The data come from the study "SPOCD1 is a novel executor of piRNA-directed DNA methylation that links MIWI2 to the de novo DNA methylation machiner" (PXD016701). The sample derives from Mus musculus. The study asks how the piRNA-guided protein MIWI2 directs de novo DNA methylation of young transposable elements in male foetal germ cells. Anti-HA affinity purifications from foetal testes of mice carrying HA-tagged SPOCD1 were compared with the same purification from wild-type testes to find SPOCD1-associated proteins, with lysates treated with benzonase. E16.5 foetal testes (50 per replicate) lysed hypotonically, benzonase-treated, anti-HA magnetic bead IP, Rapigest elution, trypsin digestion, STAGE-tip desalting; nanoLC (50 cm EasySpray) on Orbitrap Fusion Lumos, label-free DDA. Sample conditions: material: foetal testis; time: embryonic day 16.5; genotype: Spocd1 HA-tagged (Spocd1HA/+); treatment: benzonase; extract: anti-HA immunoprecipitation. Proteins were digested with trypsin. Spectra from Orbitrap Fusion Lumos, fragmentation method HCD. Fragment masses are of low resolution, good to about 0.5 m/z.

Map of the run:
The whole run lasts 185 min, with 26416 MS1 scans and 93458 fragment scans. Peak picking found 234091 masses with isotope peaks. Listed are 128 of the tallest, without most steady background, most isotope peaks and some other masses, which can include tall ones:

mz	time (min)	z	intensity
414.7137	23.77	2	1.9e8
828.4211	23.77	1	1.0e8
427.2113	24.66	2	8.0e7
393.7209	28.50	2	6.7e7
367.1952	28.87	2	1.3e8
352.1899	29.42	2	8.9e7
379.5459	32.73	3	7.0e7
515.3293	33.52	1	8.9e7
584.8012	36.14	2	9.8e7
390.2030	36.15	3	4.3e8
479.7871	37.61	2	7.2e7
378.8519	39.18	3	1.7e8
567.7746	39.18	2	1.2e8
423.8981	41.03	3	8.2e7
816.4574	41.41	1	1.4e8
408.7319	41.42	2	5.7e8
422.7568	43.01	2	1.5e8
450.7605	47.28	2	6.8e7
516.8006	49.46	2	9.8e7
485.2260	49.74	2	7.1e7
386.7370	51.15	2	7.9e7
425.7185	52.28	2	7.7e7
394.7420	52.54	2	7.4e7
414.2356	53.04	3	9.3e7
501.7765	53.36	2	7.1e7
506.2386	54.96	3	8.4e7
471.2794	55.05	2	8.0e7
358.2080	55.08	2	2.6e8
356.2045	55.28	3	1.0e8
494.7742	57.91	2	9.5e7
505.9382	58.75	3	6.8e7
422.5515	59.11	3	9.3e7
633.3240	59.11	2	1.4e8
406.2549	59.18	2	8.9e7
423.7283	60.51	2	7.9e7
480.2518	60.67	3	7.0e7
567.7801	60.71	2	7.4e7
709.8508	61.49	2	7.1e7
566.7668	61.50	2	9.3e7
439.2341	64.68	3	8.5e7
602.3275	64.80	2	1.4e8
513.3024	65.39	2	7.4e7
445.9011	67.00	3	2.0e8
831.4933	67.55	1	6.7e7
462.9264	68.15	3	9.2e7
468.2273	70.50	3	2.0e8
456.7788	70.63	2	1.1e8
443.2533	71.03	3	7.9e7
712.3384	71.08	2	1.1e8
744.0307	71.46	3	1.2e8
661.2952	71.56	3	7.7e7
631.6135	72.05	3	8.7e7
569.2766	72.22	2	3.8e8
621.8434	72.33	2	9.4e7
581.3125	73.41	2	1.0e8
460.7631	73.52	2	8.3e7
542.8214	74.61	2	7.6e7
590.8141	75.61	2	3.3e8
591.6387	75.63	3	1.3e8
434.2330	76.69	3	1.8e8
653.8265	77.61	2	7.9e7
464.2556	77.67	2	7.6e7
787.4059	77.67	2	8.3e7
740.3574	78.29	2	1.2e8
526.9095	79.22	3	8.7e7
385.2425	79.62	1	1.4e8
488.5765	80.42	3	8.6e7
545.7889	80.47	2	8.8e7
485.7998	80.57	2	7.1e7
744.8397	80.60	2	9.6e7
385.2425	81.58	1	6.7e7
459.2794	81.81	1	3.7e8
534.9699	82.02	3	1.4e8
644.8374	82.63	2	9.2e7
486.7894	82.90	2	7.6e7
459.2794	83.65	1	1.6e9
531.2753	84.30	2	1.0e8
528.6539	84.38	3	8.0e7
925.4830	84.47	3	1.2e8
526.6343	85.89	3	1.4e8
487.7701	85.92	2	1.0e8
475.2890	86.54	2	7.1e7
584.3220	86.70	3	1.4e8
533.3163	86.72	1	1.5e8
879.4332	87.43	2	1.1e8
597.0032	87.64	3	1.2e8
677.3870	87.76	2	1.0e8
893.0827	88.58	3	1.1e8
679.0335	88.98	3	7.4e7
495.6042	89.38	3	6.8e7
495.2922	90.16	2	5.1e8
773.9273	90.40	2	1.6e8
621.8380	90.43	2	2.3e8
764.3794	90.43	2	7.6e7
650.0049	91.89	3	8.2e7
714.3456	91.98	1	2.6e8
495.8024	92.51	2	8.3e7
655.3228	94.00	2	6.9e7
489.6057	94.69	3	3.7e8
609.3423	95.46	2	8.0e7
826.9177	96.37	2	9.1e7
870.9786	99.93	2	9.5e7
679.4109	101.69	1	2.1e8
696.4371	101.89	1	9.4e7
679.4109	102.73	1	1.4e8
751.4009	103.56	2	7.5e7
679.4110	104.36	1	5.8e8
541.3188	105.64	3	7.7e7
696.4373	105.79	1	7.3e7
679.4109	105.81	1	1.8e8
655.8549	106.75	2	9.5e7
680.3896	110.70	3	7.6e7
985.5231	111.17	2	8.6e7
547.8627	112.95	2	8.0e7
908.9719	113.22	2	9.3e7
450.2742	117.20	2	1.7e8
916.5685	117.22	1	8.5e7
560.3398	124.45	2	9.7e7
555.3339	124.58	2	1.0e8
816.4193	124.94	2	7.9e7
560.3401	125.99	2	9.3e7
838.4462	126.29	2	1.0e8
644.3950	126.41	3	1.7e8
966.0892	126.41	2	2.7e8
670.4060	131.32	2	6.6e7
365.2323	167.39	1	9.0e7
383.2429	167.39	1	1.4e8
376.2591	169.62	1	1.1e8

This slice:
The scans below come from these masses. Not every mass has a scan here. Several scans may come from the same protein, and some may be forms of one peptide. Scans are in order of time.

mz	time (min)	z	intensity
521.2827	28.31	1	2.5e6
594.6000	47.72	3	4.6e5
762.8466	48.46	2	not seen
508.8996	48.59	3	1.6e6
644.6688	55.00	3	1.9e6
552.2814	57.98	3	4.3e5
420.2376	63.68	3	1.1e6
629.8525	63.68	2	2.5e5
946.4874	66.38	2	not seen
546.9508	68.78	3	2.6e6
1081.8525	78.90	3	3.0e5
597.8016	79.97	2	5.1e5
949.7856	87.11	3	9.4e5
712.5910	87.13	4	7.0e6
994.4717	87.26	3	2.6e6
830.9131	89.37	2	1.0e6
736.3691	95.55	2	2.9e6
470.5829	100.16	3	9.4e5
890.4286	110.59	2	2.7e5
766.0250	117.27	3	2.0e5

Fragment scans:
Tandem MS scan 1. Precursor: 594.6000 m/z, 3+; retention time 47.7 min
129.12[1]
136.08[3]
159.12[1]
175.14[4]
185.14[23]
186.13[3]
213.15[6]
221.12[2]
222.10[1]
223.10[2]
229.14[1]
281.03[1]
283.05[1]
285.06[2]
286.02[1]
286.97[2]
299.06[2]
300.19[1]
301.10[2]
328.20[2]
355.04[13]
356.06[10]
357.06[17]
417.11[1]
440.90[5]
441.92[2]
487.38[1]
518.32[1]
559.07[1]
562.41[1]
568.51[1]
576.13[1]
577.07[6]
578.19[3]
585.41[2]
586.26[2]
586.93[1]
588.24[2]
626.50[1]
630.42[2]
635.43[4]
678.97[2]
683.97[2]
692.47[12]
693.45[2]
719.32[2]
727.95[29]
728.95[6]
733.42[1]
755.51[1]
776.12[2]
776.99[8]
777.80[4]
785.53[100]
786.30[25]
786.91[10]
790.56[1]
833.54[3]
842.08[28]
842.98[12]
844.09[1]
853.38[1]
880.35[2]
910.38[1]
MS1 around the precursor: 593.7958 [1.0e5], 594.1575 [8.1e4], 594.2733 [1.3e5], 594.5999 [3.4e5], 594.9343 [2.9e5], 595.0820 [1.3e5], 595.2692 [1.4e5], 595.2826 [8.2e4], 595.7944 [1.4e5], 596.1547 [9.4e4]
ID: VLDANNC[Carbamidomethyl]DYEQRER (almost certain, 99%)
Annotation: y12++ = 785.53, y11++ = 727.95, y13++ = 842.08, a2 = 185.14, y10++ = 692.47, b2 = 213.15, y6++ = 440.90, y9++ = 635.43, y1 = 175.14, imm Y = 136.08, b3 = 328.20, y6 = 880.35, y4 = 588.24

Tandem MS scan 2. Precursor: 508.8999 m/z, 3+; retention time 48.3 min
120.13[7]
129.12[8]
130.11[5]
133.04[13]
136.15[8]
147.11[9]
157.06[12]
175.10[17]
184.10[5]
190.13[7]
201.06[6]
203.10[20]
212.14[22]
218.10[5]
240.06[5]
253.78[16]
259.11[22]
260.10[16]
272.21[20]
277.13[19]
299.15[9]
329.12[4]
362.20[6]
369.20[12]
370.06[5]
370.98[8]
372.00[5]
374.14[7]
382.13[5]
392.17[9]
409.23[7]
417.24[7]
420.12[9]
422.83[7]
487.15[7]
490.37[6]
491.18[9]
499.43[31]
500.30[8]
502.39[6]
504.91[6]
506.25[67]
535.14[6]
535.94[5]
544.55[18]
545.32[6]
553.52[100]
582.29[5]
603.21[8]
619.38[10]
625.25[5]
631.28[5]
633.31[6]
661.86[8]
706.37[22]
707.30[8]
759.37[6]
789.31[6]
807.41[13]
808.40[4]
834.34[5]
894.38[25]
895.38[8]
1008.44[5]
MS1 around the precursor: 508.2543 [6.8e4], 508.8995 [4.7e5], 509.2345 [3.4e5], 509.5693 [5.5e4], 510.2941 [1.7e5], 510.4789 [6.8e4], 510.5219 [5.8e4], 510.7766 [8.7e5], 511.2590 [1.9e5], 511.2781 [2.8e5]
ID: SDGC[Carbamidomethyl]PNSTSLPHPR (almost certain, 99%)
Annotation: y10++ = 553.52, y4 = 506.25, y8 = 894.38, y6 = 706.37, b5++ = 259.11, b2 = 203.10, y2 = 272.21, y1 = 175.10, y4++ = 253.78, y7 = 807.41, y10+++ = 369.20, y1-H2O = 157.06, y5 = 619.38, b4 = 420.12, y3-NH3 or a4 = 392.17, y8+++ = 299.15, y8 isotope = 895.38, y12++ = 661.86, y6 isotope = 707.30, a6 = 603.21, y3 = 409.23, y9++ = 504.91, y11++ = 633.31, b6 = 631.28, y9 = 1008.44, y7 isotope = 808.40

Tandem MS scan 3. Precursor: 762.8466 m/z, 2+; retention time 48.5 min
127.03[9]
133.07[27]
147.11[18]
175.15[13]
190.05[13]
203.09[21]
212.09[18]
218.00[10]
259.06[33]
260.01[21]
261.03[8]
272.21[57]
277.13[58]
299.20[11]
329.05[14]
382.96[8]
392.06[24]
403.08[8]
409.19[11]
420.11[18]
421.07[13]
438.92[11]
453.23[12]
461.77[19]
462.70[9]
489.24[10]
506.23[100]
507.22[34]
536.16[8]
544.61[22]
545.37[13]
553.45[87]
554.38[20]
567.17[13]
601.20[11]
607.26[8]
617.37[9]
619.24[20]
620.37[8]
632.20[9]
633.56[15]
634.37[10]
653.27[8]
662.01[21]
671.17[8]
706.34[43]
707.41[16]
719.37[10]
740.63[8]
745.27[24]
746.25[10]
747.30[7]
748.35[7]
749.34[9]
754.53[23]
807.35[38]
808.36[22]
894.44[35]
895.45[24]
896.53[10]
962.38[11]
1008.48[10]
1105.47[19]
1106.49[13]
The same neutral mass as scan 2, in a different charge state and at about the same time. Shared peaks include that scan's y4, y5, y6, y7, y8, y9, y10++ and y12++.
ID: SDGC[Carbamidomethyl]PNSTSLPHPR (almost certain, 99%)
Annotation: y4 = 506.23, y10++ = 553.45, y2 = 272.21, y6 = 706.34, y7 = 807.35, y8 = 894.44, y4 isotope = 507.22, a4 = 392.06, y8 isotope = 895.45, y7 isotope = 808.36, b2 = 203.09, y12++ = 662.01, b3 = 260.01, y5 = 619.24, y10 = 1105.47, b4 = 420.11, y6 isotope = 707.41, y1 = 175.15, y10 isotope = 1106.49, y3 = 409.19, y13++ = 719.37, y9 = 1008.48, y4-NH3 = 489.24, y5 isotope = 620.37, b4-NH3 = 403.08

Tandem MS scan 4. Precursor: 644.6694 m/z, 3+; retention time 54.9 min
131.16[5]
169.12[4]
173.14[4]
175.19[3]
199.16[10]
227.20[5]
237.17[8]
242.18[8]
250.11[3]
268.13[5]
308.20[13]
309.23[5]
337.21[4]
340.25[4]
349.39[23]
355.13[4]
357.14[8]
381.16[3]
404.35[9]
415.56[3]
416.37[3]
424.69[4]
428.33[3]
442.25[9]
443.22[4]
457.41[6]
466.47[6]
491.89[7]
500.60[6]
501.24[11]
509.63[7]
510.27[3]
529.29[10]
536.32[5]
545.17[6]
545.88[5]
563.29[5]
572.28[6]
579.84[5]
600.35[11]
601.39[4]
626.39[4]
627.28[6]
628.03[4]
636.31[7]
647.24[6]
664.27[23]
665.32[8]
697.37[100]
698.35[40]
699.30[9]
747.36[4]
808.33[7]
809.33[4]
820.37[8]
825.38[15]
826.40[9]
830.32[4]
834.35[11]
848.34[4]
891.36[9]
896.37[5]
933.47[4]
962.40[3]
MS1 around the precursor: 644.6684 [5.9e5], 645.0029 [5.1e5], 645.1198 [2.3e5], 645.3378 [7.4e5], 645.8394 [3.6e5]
ID: VHAPSATPSTSAQPASPVAR (almost certain, 99%)
Annotation: y7 = 697.37, y7 isotope = 698.35, y7++ = 349.39, b7 = 664.27, y8 = 825.38, b3 = 308.20, y6 = 600.35, y5 = 529.29, y8 isotope = 826.40, y4 = 442.25, b7 isotope = 665.32, b2 = 237.17, y9 = 896.37, b6 = 563.29, y6 isotope = 601.39, b9++ = 424.69, y3++ = 173.14, y1 = 175.19, b8++ = 381.16

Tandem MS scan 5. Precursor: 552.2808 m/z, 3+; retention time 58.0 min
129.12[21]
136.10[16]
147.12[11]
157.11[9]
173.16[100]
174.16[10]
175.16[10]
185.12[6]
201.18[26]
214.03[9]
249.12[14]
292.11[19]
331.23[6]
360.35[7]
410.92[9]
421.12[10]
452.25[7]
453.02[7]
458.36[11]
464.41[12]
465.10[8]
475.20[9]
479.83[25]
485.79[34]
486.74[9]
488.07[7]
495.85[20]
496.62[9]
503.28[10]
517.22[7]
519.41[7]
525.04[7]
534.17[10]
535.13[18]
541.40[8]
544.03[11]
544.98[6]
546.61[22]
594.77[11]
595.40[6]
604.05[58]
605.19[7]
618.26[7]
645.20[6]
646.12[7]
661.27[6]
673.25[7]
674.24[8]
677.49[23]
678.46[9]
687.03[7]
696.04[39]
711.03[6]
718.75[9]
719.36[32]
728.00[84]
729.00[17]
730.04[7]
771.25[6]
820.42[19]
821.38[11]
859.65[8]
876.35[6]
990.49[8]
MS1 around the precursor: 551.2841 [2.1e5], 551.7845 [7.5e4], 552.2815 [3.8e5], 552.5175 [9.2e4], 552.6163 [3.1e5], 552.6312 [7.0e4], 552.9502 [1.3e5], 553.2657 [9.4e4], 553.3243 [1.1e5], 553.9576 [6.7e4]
ID: SITM[Oxidation]TDGLTTDKVTR (almost certain, 99%)
Annotation: a2 = 173.16, y13++ = 728.00, y11++ = 604.05, y13+++ = 485.79, y6 = 719.36, b2 = 201.18, y12++ = 677.49, prec-H2O+++ = 546.61, y9++ = 495.85, y7 = 820.42, y8-H2O++ = 458.36, y7 isotope = 821.38, y4 = 503.28, y1-H2O = 157.11, y7++ = 410.92, y9 = 990.49, y5 = 618.26, b10++ = 519.41, y6++ = 360.35

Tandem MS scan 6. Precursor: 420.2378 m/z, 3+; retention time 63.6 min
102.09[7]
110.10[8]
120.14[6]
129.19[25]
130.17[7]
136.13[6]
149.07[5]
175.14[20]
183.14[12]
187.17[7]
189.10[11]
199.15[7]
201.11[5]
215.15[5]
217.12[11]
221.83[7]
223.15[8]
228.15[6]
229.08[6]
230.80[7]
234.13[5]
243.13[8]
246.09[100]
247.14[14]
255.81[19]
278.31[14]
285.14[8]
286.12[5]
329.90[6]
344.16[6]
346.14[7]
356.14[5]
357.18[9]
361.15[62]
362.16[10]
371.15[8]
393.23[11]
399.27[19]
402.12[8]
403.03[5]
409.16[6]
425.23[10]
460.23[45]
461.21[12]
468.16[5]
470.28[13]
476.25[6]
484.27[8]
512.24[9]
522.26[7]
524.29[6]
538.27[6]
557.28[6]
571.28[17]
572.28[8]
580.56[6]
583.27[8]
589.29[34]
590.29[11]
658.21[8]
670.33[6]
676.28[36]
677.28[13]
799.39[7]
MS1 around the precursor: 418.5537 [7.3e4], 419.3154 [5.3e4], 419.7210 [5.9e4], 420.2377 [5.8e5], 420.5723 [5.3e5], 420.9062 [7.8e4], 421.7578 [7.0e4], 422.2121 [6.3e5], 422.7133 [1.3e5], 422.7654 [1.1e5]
ID: VKELLSEVDAR (almost certain, 99%)
Annotation: y2 = 246.09, y3 = 361.15, y4 = 460.23, y6 = 676.28, y5 = 589.29, y1 = 175.14, y5-H2O or y10-H2O++ = 571.28, y6 isotope = 677.28, b4 = 470.28, y4 isotope = 461.21, y5 isotope = 590.29, y3 isotope = 362.16, b3 = 357.18, b5 = 583.27, b7 = 799.39, b6 = 670.33, y3-NH3 = 344.16

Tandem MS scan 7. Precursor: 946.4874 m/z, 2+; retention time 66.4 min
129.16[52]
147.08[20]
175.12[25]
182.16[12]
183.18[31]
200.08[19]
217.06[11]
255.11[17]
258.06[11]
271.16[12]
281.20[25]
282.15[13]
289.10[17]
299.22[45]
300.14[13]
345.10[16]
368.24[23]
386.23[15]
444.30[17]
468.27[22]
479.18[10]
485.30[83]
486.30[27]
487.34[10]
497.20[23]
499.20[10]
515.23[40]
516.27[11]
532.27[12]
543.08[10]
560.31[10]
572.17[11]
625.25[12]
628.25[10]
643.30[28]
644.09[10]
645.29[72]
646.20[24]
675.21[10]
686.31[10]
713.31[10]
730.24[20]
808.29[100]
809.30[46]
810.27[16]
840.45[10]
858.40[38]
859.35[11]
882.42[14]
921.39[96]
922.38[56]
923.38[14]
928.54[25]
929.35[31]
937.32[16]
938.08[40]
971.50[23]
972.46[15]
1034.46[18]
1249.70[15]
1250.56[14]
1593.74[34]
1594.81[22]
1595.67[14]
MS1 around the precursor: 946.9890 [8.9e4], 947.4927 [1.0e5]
ID: KAVSEQSGAIIYC[Carbamidomethyl]PVNR (almost certain, 99%)
Annotation: y6 = 808.29, y7 = 921.39, y4 = 485.30, y5 = 645.29, y7 isotope = 922.38, y6 isotope = 809.30, b3 = 299.22, b5 = 515.23, b9 = 858.40, y14 = 1593.74, b2-NH3 = 183.18, b6 = 643.30, y4 isotope = 486.30, y1 = 175.12, b3-H2O = 281.20, y5 isotope = 646.20, b4-H2O = 368.24, b10 = 971.50, b5-H2O = 497.20, y4-NH3 = 468.27, y14 isotope = 1594.81, b7 = 730.24, b2 = 200.08, y8 = 1034.46, y2 = 289.10, prec-H2O++ = 937.32, b10 isotope = 972.46, b4 = 386.23, y11 = 1249.70, y16++ = 882.42, y11 isotope = 1250.56, b2-H2O = 182.16, b6-H2O or y11++ = 625.25, a3 or y2-H2O = 271.16, b9 isotope = 859.35, b5 isotope = 516.27, b7-NH3 = 713.31, b9-H2O = 840.45, y5-NH3 = 628.25

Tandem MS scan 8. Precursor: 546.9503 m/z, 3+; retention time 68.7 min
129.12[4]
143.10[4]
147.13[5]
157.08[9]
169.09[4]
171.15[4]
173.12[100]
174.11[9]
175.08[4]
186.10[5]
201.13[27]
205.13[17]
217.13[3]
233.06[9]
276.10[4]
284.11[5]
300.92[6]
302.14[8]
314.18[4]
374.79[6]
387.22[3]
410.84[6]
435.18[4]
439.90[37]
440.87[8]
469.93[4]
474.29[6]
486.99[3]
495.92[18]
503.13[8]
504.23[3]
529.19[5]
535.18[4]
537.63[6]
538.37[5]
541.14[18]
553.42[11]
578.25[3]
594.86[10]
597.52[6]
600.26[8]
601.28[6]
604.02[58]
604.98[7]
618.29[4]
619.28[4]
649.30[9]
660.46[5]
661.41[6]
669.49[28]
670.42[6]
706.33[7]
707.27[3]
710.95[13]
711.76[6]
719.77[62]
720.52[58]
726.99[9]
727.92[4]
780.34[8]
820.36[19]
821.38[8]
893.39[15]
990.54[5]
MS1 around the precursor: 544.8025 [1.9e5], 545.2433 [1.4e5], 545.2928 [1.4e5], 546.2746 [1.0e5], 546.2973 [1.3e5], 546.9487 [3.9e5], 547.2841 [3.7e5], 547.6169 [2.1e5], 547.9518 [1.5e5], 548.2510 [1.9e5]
Relative to scan 5, the neutral mass is about 15.99 Da lighter. Shared peaks include scan 5's b2, y4, y5, y7, y9, y9++ and y11++. Moved by the same mass, divided by the ion's charge: scan 5's y12++ to 669.49, y13++ to 719.77.
ID: SITMTDGLTTDKVTR (almost certain, 99%)
Annotation: a2 = 173.12, y13++ = 719.77, y11++ = 604.02, y12++ = 669.49, b2 = 201.13, y7 = 820.36, y9++ = 495.92, prec-H2O+++ = 541.14, y13-H2O++ = 710.95, y10++ = 553.42, y11-H2O++ = 594.86, y1-H2O = 157.08, b6 = 649.30, y7 isotope = 821.38, y5-H2O = 600.26, y4 = 503.13, b3 = 302.14, b7 = 706.33, y9 = 990.54, b3-H2O = 284.11, y5 = 618.29, y2 = 276.10, y4 isotope = 504.23, b7 isotope = 707.27

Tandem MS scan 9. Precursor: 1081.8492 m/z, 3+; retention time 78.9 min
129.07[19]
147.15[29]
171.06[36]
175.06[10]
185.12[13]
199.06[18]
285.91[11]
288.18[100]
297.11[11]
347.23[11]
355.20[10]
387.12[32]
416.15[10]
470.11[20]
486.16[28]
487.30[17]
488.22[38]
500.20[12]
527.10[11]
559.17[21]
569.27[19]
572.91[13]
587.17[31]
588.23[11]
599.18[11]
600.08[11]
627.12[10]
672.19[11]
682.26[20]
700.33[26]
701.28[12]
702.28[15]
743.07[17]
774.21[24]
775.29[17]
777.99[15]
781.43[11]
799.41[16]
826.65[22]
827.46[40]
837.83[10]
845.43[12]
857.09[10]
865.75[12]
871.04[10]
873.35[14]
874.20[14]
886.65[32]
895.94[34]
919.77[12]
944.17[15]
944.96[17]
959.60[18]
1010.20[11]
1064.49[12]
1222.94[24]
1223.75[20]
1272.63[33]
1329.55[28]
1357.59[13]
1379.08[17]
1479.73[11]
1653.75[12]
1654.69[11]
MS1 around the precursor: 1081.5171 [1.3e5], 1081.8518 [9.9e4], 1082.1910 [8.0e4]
ID: TPSSDVLVFDYTKHPAKPDPSGEC[Carbamidomethyl]N[Deamidated]PDLR (highly likely, 85%)
Annotation: y2 = 288.18, y15++ = 827.46, b5 = 488.22, a2 = 171.06, y16++ = 895.94, y22++ = 1272.63, y23+++ = 886.65, b6 or b16+++ = 587.17, y23++ = 1329.55, b7 = 700.33, y21++ = 1222.94, b7-H2O = 682.26, b5-H2O = 470.11, b6-H2O = 569.27, b2 = 199.06, y6 = 775.29, y24++ = 1379.08, b8 = 799.41, b17++ = 944.17, y12 = 1357.59, y4 = 500.20, b7 isotope = 701.28, y15 = 1653.75, y24+++ = 919.77, b8-H2O = 781.43, y26++ = 1479.73, y15 isotope = 1654.69, y1 = 175.06, b4-H2O = 355.20

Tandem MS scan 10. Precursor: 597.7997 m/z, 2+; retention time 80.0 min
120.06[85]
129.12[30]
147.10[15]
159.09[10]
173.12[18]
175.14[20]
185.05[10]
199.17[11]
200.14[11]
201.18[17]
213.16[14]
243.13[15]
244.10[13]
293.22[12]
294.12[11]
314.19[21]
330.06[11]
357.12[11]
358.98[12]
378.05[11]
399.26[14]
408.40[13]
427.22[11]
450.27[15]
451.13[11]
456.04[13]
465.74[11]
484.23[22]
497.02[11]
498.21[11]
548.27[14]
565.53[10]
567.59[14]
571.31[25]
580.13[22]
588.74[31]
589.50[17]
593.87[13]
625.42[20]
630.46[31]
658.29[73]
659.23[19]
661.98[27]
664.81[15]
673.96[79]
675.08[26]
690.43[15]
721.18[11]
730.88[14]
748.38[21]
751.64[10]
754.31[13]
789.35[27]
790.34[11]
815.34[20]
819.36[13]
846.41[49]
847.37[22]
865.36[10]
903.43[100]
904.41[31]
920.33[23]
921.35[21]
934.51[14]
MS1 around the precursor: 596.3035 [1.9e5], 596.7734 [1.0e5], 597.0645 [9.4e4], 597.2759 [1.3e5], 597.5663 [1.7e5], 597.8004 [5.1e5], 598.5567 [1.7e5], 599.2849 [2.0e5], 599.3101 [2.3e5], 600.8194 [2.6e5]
ID: SGFGGMSSPVIR (highly likely, 95%)
Annotation: y9 = 903.43, imm F = 120.06, y6 = 658.29, y8 = 846.41, y9 isotope = 904.41, prec-H2O++ = 588.74, y7 = 789.35, y5 = 571.31, y8 isotope = 847.37, y4 = 484.23, y1 = 175.14, y6 isotope = 659.23, a5 = 378.05, y7 isotope = 790.34

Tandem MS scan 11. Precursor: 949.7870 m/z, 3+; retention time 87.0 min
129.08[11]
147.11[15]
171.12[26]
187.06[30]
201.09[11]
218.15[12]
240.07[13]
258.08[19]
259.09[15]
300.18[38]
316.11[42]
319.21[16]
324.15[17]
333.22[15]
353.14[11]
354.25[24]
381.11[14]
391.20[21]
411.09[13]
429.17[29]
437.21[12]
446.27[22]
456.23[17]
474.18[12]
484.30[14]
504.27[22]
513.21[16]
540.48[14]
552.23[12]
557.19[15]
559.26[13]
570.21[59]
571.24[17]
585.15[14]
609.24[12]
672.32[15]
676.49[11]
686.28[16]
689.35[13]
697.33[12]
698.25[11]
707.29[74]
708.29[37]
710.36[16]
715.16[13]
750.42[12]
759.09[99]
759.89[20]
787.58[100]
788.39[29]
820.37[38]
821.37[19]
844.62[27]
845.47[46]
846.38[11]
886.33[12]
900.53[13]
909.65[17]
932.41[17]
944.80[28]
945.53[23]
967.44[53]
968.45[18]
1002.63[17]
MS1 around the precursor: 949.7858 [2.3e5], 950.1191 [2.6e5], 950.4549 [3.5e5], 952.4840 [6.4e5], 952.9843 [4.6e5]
ID: IGEEQSAEDAEDGPPELLFIHGGHTAK (almost certain, 99%)
Annotation: y15++ = 787.58, y14++ = 759.09, y7 = 707.29, y6 = 570.21, y9 = 967.44, y8 = 820.37, b3 = 300.18, y7 isotope = 708.29, b4 = 429.17, b2 = 171.12, y7++ = 354.25, y8 isotope = 821.37, y9 isotope = 968.45, y17++ = 909.65, y4 = 456.23, y6 isotope = 571.24, y19++ = 1002.63, y13++ = 710.36, y5 = 513.21, y3 = 319.21, y1 = 147.11, b5 = 557.19, y9++ = 484.30, b7 or b14++ = 715.16, y7-H2O = 689.35, y2 = 218.15, y6-H2O = 552.23, y1-H2O = 129.08, y2-NH3 = 201.09

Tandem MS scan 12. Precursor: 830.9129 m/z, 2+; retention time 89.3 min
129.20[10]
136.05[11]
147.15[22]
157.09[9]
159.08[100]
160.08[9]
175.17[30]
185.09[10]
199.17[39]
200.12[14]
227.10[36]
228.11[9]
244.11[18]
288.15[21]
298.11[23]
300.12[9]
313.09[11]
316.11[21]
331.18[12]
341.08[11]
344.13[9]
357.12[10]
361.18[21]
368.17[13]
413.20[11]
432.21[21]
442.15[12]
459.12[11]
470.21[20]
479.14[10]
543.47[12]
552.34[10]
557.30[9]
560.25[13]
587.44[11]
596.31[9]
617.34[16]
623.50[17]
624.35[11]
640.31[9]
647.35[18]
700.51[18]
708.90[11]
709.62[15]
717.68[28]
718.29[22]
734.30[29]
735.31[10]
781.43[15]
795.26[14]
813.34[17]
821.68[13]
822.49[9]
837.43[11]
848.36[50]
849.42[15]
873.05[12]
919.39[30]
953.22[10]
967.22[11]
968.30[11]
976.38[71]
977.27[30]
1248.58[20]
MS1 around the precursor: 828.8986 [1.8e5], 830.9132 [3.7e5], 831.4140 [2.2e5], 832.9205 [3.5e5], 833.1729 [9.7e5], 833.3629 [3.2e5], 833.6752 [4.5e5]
ID: LLWGSQGANSSQAWR (almost certain, 99%)
Annotation: imm W = 159.08, y9 = 976.38, y7 = 848.36, a2 = 199.17, b2 = 227.10, y8 = 919.39, y9 isotope = 977.27, y1 = 175.17, y6 = 734.30, y2 = 361.18, y3 = 432.21, b4 = 470.21, y12 = 1248.58, y5 = 647.35, b8 = 813.34, y7 isotope = 849.42, y4 = 560.25, a4 = 442.15, b3 = 413.20, y6 isotope = 735.31, y1-H2O = 157.09, y2-NH3 = 344.13, b5 = 557.30, y11++ = 596.31

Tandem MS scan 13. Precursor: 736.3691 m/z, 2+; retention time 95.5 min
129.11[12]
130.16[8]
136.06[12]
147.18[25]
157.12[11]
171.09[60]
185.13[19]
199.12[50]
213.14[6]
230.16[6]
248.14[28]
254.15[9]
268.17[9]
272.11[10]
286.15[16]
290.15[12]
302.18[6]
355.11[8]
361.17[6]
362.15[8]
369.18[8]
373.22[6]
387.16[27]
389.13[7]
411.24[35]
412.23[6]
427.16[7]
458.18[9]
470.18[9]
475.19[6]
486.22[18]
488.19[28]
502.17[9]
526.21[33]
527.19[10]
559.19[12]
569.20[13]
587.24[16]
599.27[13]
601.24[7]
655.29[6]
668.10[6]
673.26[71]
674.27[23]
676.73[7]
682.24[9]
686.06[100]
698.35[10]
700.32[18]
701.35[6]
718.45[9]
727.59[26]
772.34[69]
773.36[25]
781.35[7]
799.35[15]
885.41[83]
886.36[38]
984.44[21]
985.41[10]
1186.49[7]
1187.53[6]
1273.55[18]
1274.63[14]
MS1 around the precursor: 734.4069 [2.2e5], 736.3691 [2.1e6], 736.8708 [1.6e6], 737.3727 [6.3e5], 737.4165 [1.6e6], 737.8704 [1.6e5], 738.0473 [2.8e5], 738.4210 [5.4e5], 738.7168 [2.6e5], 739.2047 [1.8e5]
Relative to scan 9, the neutral mass is about 1771.80 Da lighter. Recurring here: that scan's b2, b5, b7 and b8. Moved by the same mass, divided by the ion's charge: scan 9's y22++ to 387.16 (y6++ here).
ID: TPSSDVLVFDYTK (almost certain, 99%)
Annotation: y12++ = 686.06, y7 = 885.41, y5 = 673.26, y6 = 772.34, a2 = 171.09, b2 = 199.12, y7 isotope = 886.36, y3 = 411.24, y4 = 526.21, b5 = 488.19, y2 = 248.14, y6++ = 387.16, prec-H2O++ = 727.59, y1 = 147.18, y6 isotope = 773.36, y5 isotope = 674.27, y8 = 984.44, y11 = 1273.55, b7 = 700.32, b6 = 587.24, b3 = 286.15, b8 = 799.35, y11 isotope = 1274.63, b6-H2O = 569.20, y1-H2O = 129.11, imm Y = 136.06, a6 = 559.19, y8 isotope = 985.41, y4 isotope = 527.19, b7-H2O = 682.24, b5-H2O = 470.18, b3-H2O = 268.17, b4-H2O = 355.11, y10 = 1186.49, y12-H2O++ = 676.73, b8-H2O = 781.35, b7 isotope = 701.35, y10 isotope = 1187.53, y2-H2O = 230.16, y5-H2O = 655.29, b4 = 373.22, y3 isotope = 412.23

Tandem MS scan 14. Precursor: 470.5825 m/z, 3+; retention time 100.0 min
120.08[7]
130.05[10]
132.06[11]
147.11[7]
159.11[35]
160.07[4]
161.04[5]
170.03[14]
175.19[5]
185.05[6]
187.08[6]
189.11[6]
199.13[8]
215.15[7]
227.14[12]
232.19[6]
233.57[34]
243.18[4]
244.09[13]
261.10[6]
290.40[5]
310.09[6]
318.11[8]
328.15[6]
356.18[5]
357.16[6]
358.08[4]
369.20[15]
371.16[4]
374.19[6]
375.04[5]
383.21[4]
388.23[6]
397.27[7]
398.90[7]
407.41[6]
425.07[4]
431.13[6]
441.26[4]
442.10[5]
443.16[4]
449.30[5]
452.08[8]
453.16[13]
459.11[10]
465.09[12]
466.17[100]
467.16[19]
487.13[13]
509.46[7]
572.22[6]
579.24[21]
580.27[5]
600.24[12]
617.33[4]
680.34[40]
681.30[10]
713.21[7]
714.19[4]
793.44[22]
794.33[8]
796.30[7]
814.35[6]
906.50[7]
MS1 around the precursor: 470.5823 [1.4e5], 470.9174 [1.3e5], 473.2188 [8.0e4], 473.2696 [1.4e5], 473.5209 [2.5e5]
ID: WGMELLTLPHGR (almost certain, 99%)
Annotation: y4 = 466.17, y6 = 680.34, imm W = 159.11, y4++ = 233.57, y7 = 793.44, y5 = 579.24, y4 isotope = 467.16, y3 = 369.20, b2 = 244.09, b4-NH3 = 487.13, b5-NH3 = 600.24, y6 isotope = 681.30, y7 isotope = 794.33, y8 = 906.50, y7++ = 397.27, y2 = 232.19, y1 = 175.19, y5 isotope = 580.27, b5 = 617.33

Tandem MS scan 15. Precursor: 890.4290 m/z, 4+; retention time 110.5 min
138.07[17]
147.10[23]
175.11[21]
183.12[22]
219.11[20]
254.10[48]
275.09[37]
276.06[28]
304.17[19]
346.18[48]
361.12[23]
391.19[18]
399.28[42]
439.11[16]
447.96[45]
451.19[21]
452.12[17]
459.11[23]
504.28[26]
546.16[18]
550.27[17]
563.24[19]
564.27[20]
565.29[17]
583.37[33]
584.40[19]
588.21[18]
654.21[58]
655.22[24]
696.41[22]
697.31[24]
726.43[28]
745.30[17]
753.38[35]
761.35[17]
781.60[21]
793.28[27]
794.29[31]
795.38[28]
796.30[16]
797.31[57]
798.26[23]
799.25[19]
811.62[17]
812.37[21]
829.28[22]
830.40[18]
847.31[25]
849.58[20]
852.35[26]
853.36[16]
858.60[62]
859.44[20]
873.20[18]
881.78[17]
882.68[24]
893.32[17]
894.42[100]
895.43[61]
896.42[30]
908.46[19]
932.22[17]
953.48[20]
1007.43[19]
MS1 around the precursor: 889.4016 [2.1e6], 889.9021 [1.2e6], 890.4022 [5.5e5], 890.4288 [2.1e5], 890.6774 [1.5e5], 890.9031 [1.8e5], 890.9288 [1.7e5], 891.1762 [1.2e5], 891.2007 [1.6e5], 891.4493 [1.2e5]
ID: NC[Carbamidomethyl]ALSMDQIPDLHSPLSPISESPSSPAYSTVTR isolated at M+1 (highly likely, 90%)
Annotation: y8 = 894.42, y8 isotope = 895.43, y7 = 797.31, b3 = 346.18, y8++ = 447.96, y7++ = 399.28, b2 = 275.09, y11++ = 583.37, y6 = 726.43, b4 = 459.11, y7 isotope = 798.26, y1 = 175.11, y5 = 563.24, b5 = 546.16

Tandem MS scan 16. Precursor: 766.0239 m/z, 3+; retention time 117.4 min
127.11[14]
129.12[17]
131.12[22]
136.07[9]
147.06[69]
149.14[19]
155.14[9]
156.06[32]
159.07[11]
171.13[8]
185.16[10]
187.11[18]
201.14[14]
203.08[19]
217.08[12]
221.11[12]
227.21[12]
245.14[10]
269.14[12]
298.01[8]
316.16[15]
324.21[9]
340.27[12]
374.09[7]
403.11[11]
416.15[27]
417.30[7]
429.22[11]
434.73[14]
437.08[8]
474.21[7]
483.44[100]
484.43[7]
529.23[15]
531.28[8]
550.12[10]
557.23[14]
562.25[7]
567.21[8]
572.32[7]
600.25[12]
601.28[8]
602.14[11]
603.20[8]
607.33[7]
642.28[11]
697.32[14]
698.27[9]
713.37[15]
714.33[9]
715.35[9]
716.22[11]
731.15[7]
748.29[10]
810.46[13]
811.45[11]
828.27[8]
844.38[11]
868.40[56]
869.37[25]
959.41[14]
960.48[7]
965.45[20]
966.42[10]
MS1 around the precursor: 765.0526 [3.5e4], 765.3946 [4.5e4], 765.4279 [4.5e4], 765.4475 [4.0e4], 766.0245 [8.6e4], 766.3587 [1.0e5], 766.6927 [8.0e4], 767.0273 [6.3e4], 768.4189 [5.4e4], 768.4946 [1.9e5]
Against scan 11, the neutral mass is about 551.29 Da lighter. The peaks in common include scan 11's b2, b4 and b5. Shifted by that mass, divided by the ion's charge: that scan's y7 to 156.06 (y1 here), y8 to 269.14 (y2 here), y9 to 416.15 (y3 here), y13++ to 434.73 (y7++ here), y14++ to 483.44 (y8++ here).
ID: IGEEQSAEDAEDGPPELLFIH (almost certain, 99%)
Annotation: y8++ = 483.44, y7 = 868.40, y1 = 156.06, y3 = 416.15, y7 isotope = 869.37, y8 = 965.45, y4 = 529.23, b5 = 557.23, y7++ = 434.73, b9 = 959.41, y2 = 269.14, y5 = 642.28, b8 = 844.38, b4 = 429.22, y8 isotope = 966.42, b7 = 715.35, b2 = 171.13, b16++ = 828.27, y3 isotope = 417.30, b9 isotope = 960.48

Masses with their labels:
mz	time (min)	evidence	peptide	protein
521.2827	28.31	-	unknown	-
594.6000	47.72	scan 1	VLDANNC[Carbamidomethyl]DYEQRER	Mark3
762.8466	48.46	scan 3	SDGC[Carbamidomethyl]PNSTSLPHPR	Sh2d3c
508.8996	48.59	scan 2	SDGC[Carbamidomethyl]PNSTSLPHPR	Sh2d3c
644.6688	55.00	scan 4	VHAPSATPSTSAQPASPVAR	Sh2d3c
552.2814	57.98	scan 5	SITM[Oxidation]TDGLTTDKVTR	Sh2d3c
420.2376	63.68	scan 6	VKELLSEVDAR	Sh2d3c
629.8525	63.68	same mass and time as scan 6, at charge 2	VKELLSEVDAR	Sh2d3c
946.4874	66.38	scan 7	KAVSEQSGAIIYC[Carbamidomethyl]PVNR	Sh2d3c
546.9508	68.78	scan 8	SITMTDGLTTDKVTR	Sh2d3c
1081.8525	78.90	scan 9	TPSSDVLVFDYTKHPAKPDPSGEC[Carbamidomethyl]N[Deamidated]PDLR	Rbbp7
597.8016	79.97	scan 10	SGFGGMSSPVIR	Nup107
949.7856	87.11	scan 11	IGEEQSAEDAEDGPPELLFIHGGHTAK	Rbbp7
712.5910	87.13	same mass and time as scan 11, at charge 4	IGEEQSAEDAEDGPPELLFIHGGHTAK	Rbbp7
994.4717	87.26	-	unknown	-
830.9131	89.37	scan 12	LLWGSQGANSSQAWR	Sh2d3c
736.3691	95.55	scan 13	TPSSDVLVFDYTK	Rbbp7 (or a close relative)
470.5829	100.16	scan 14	WGMELLTLPHGR	Sh2d3c
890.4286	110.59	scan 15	NC[Carbamidomethyl]ALSMDQIPDLHSPLSPISESPSSPAYSTVTR isolated at M+1	Sh2d3c
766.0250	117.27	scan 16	IGEEQSAEDAEDGPPELLFIH	Rbbp7

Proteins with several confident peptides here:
- Scans 2, 3, 4, 5, 6, 7, 8, 12, 14 and 15: 8 peptides of SH2 domain-containing protein 3C (Sh2d3c, Q9QZS8). These scans cover residues 300-316, 354-382, 387-439, 572-582, 613-624 and 816-830 of its 854 residues.
- Scans 9, 11, 13 and 16: 4 peptides of Histone-binding protein RBBP7 (Rbbp7, Q60973). These scans cover residues 143-171 and 349-375 of its 425 residues. 1 of the peptides could also come from a close relative.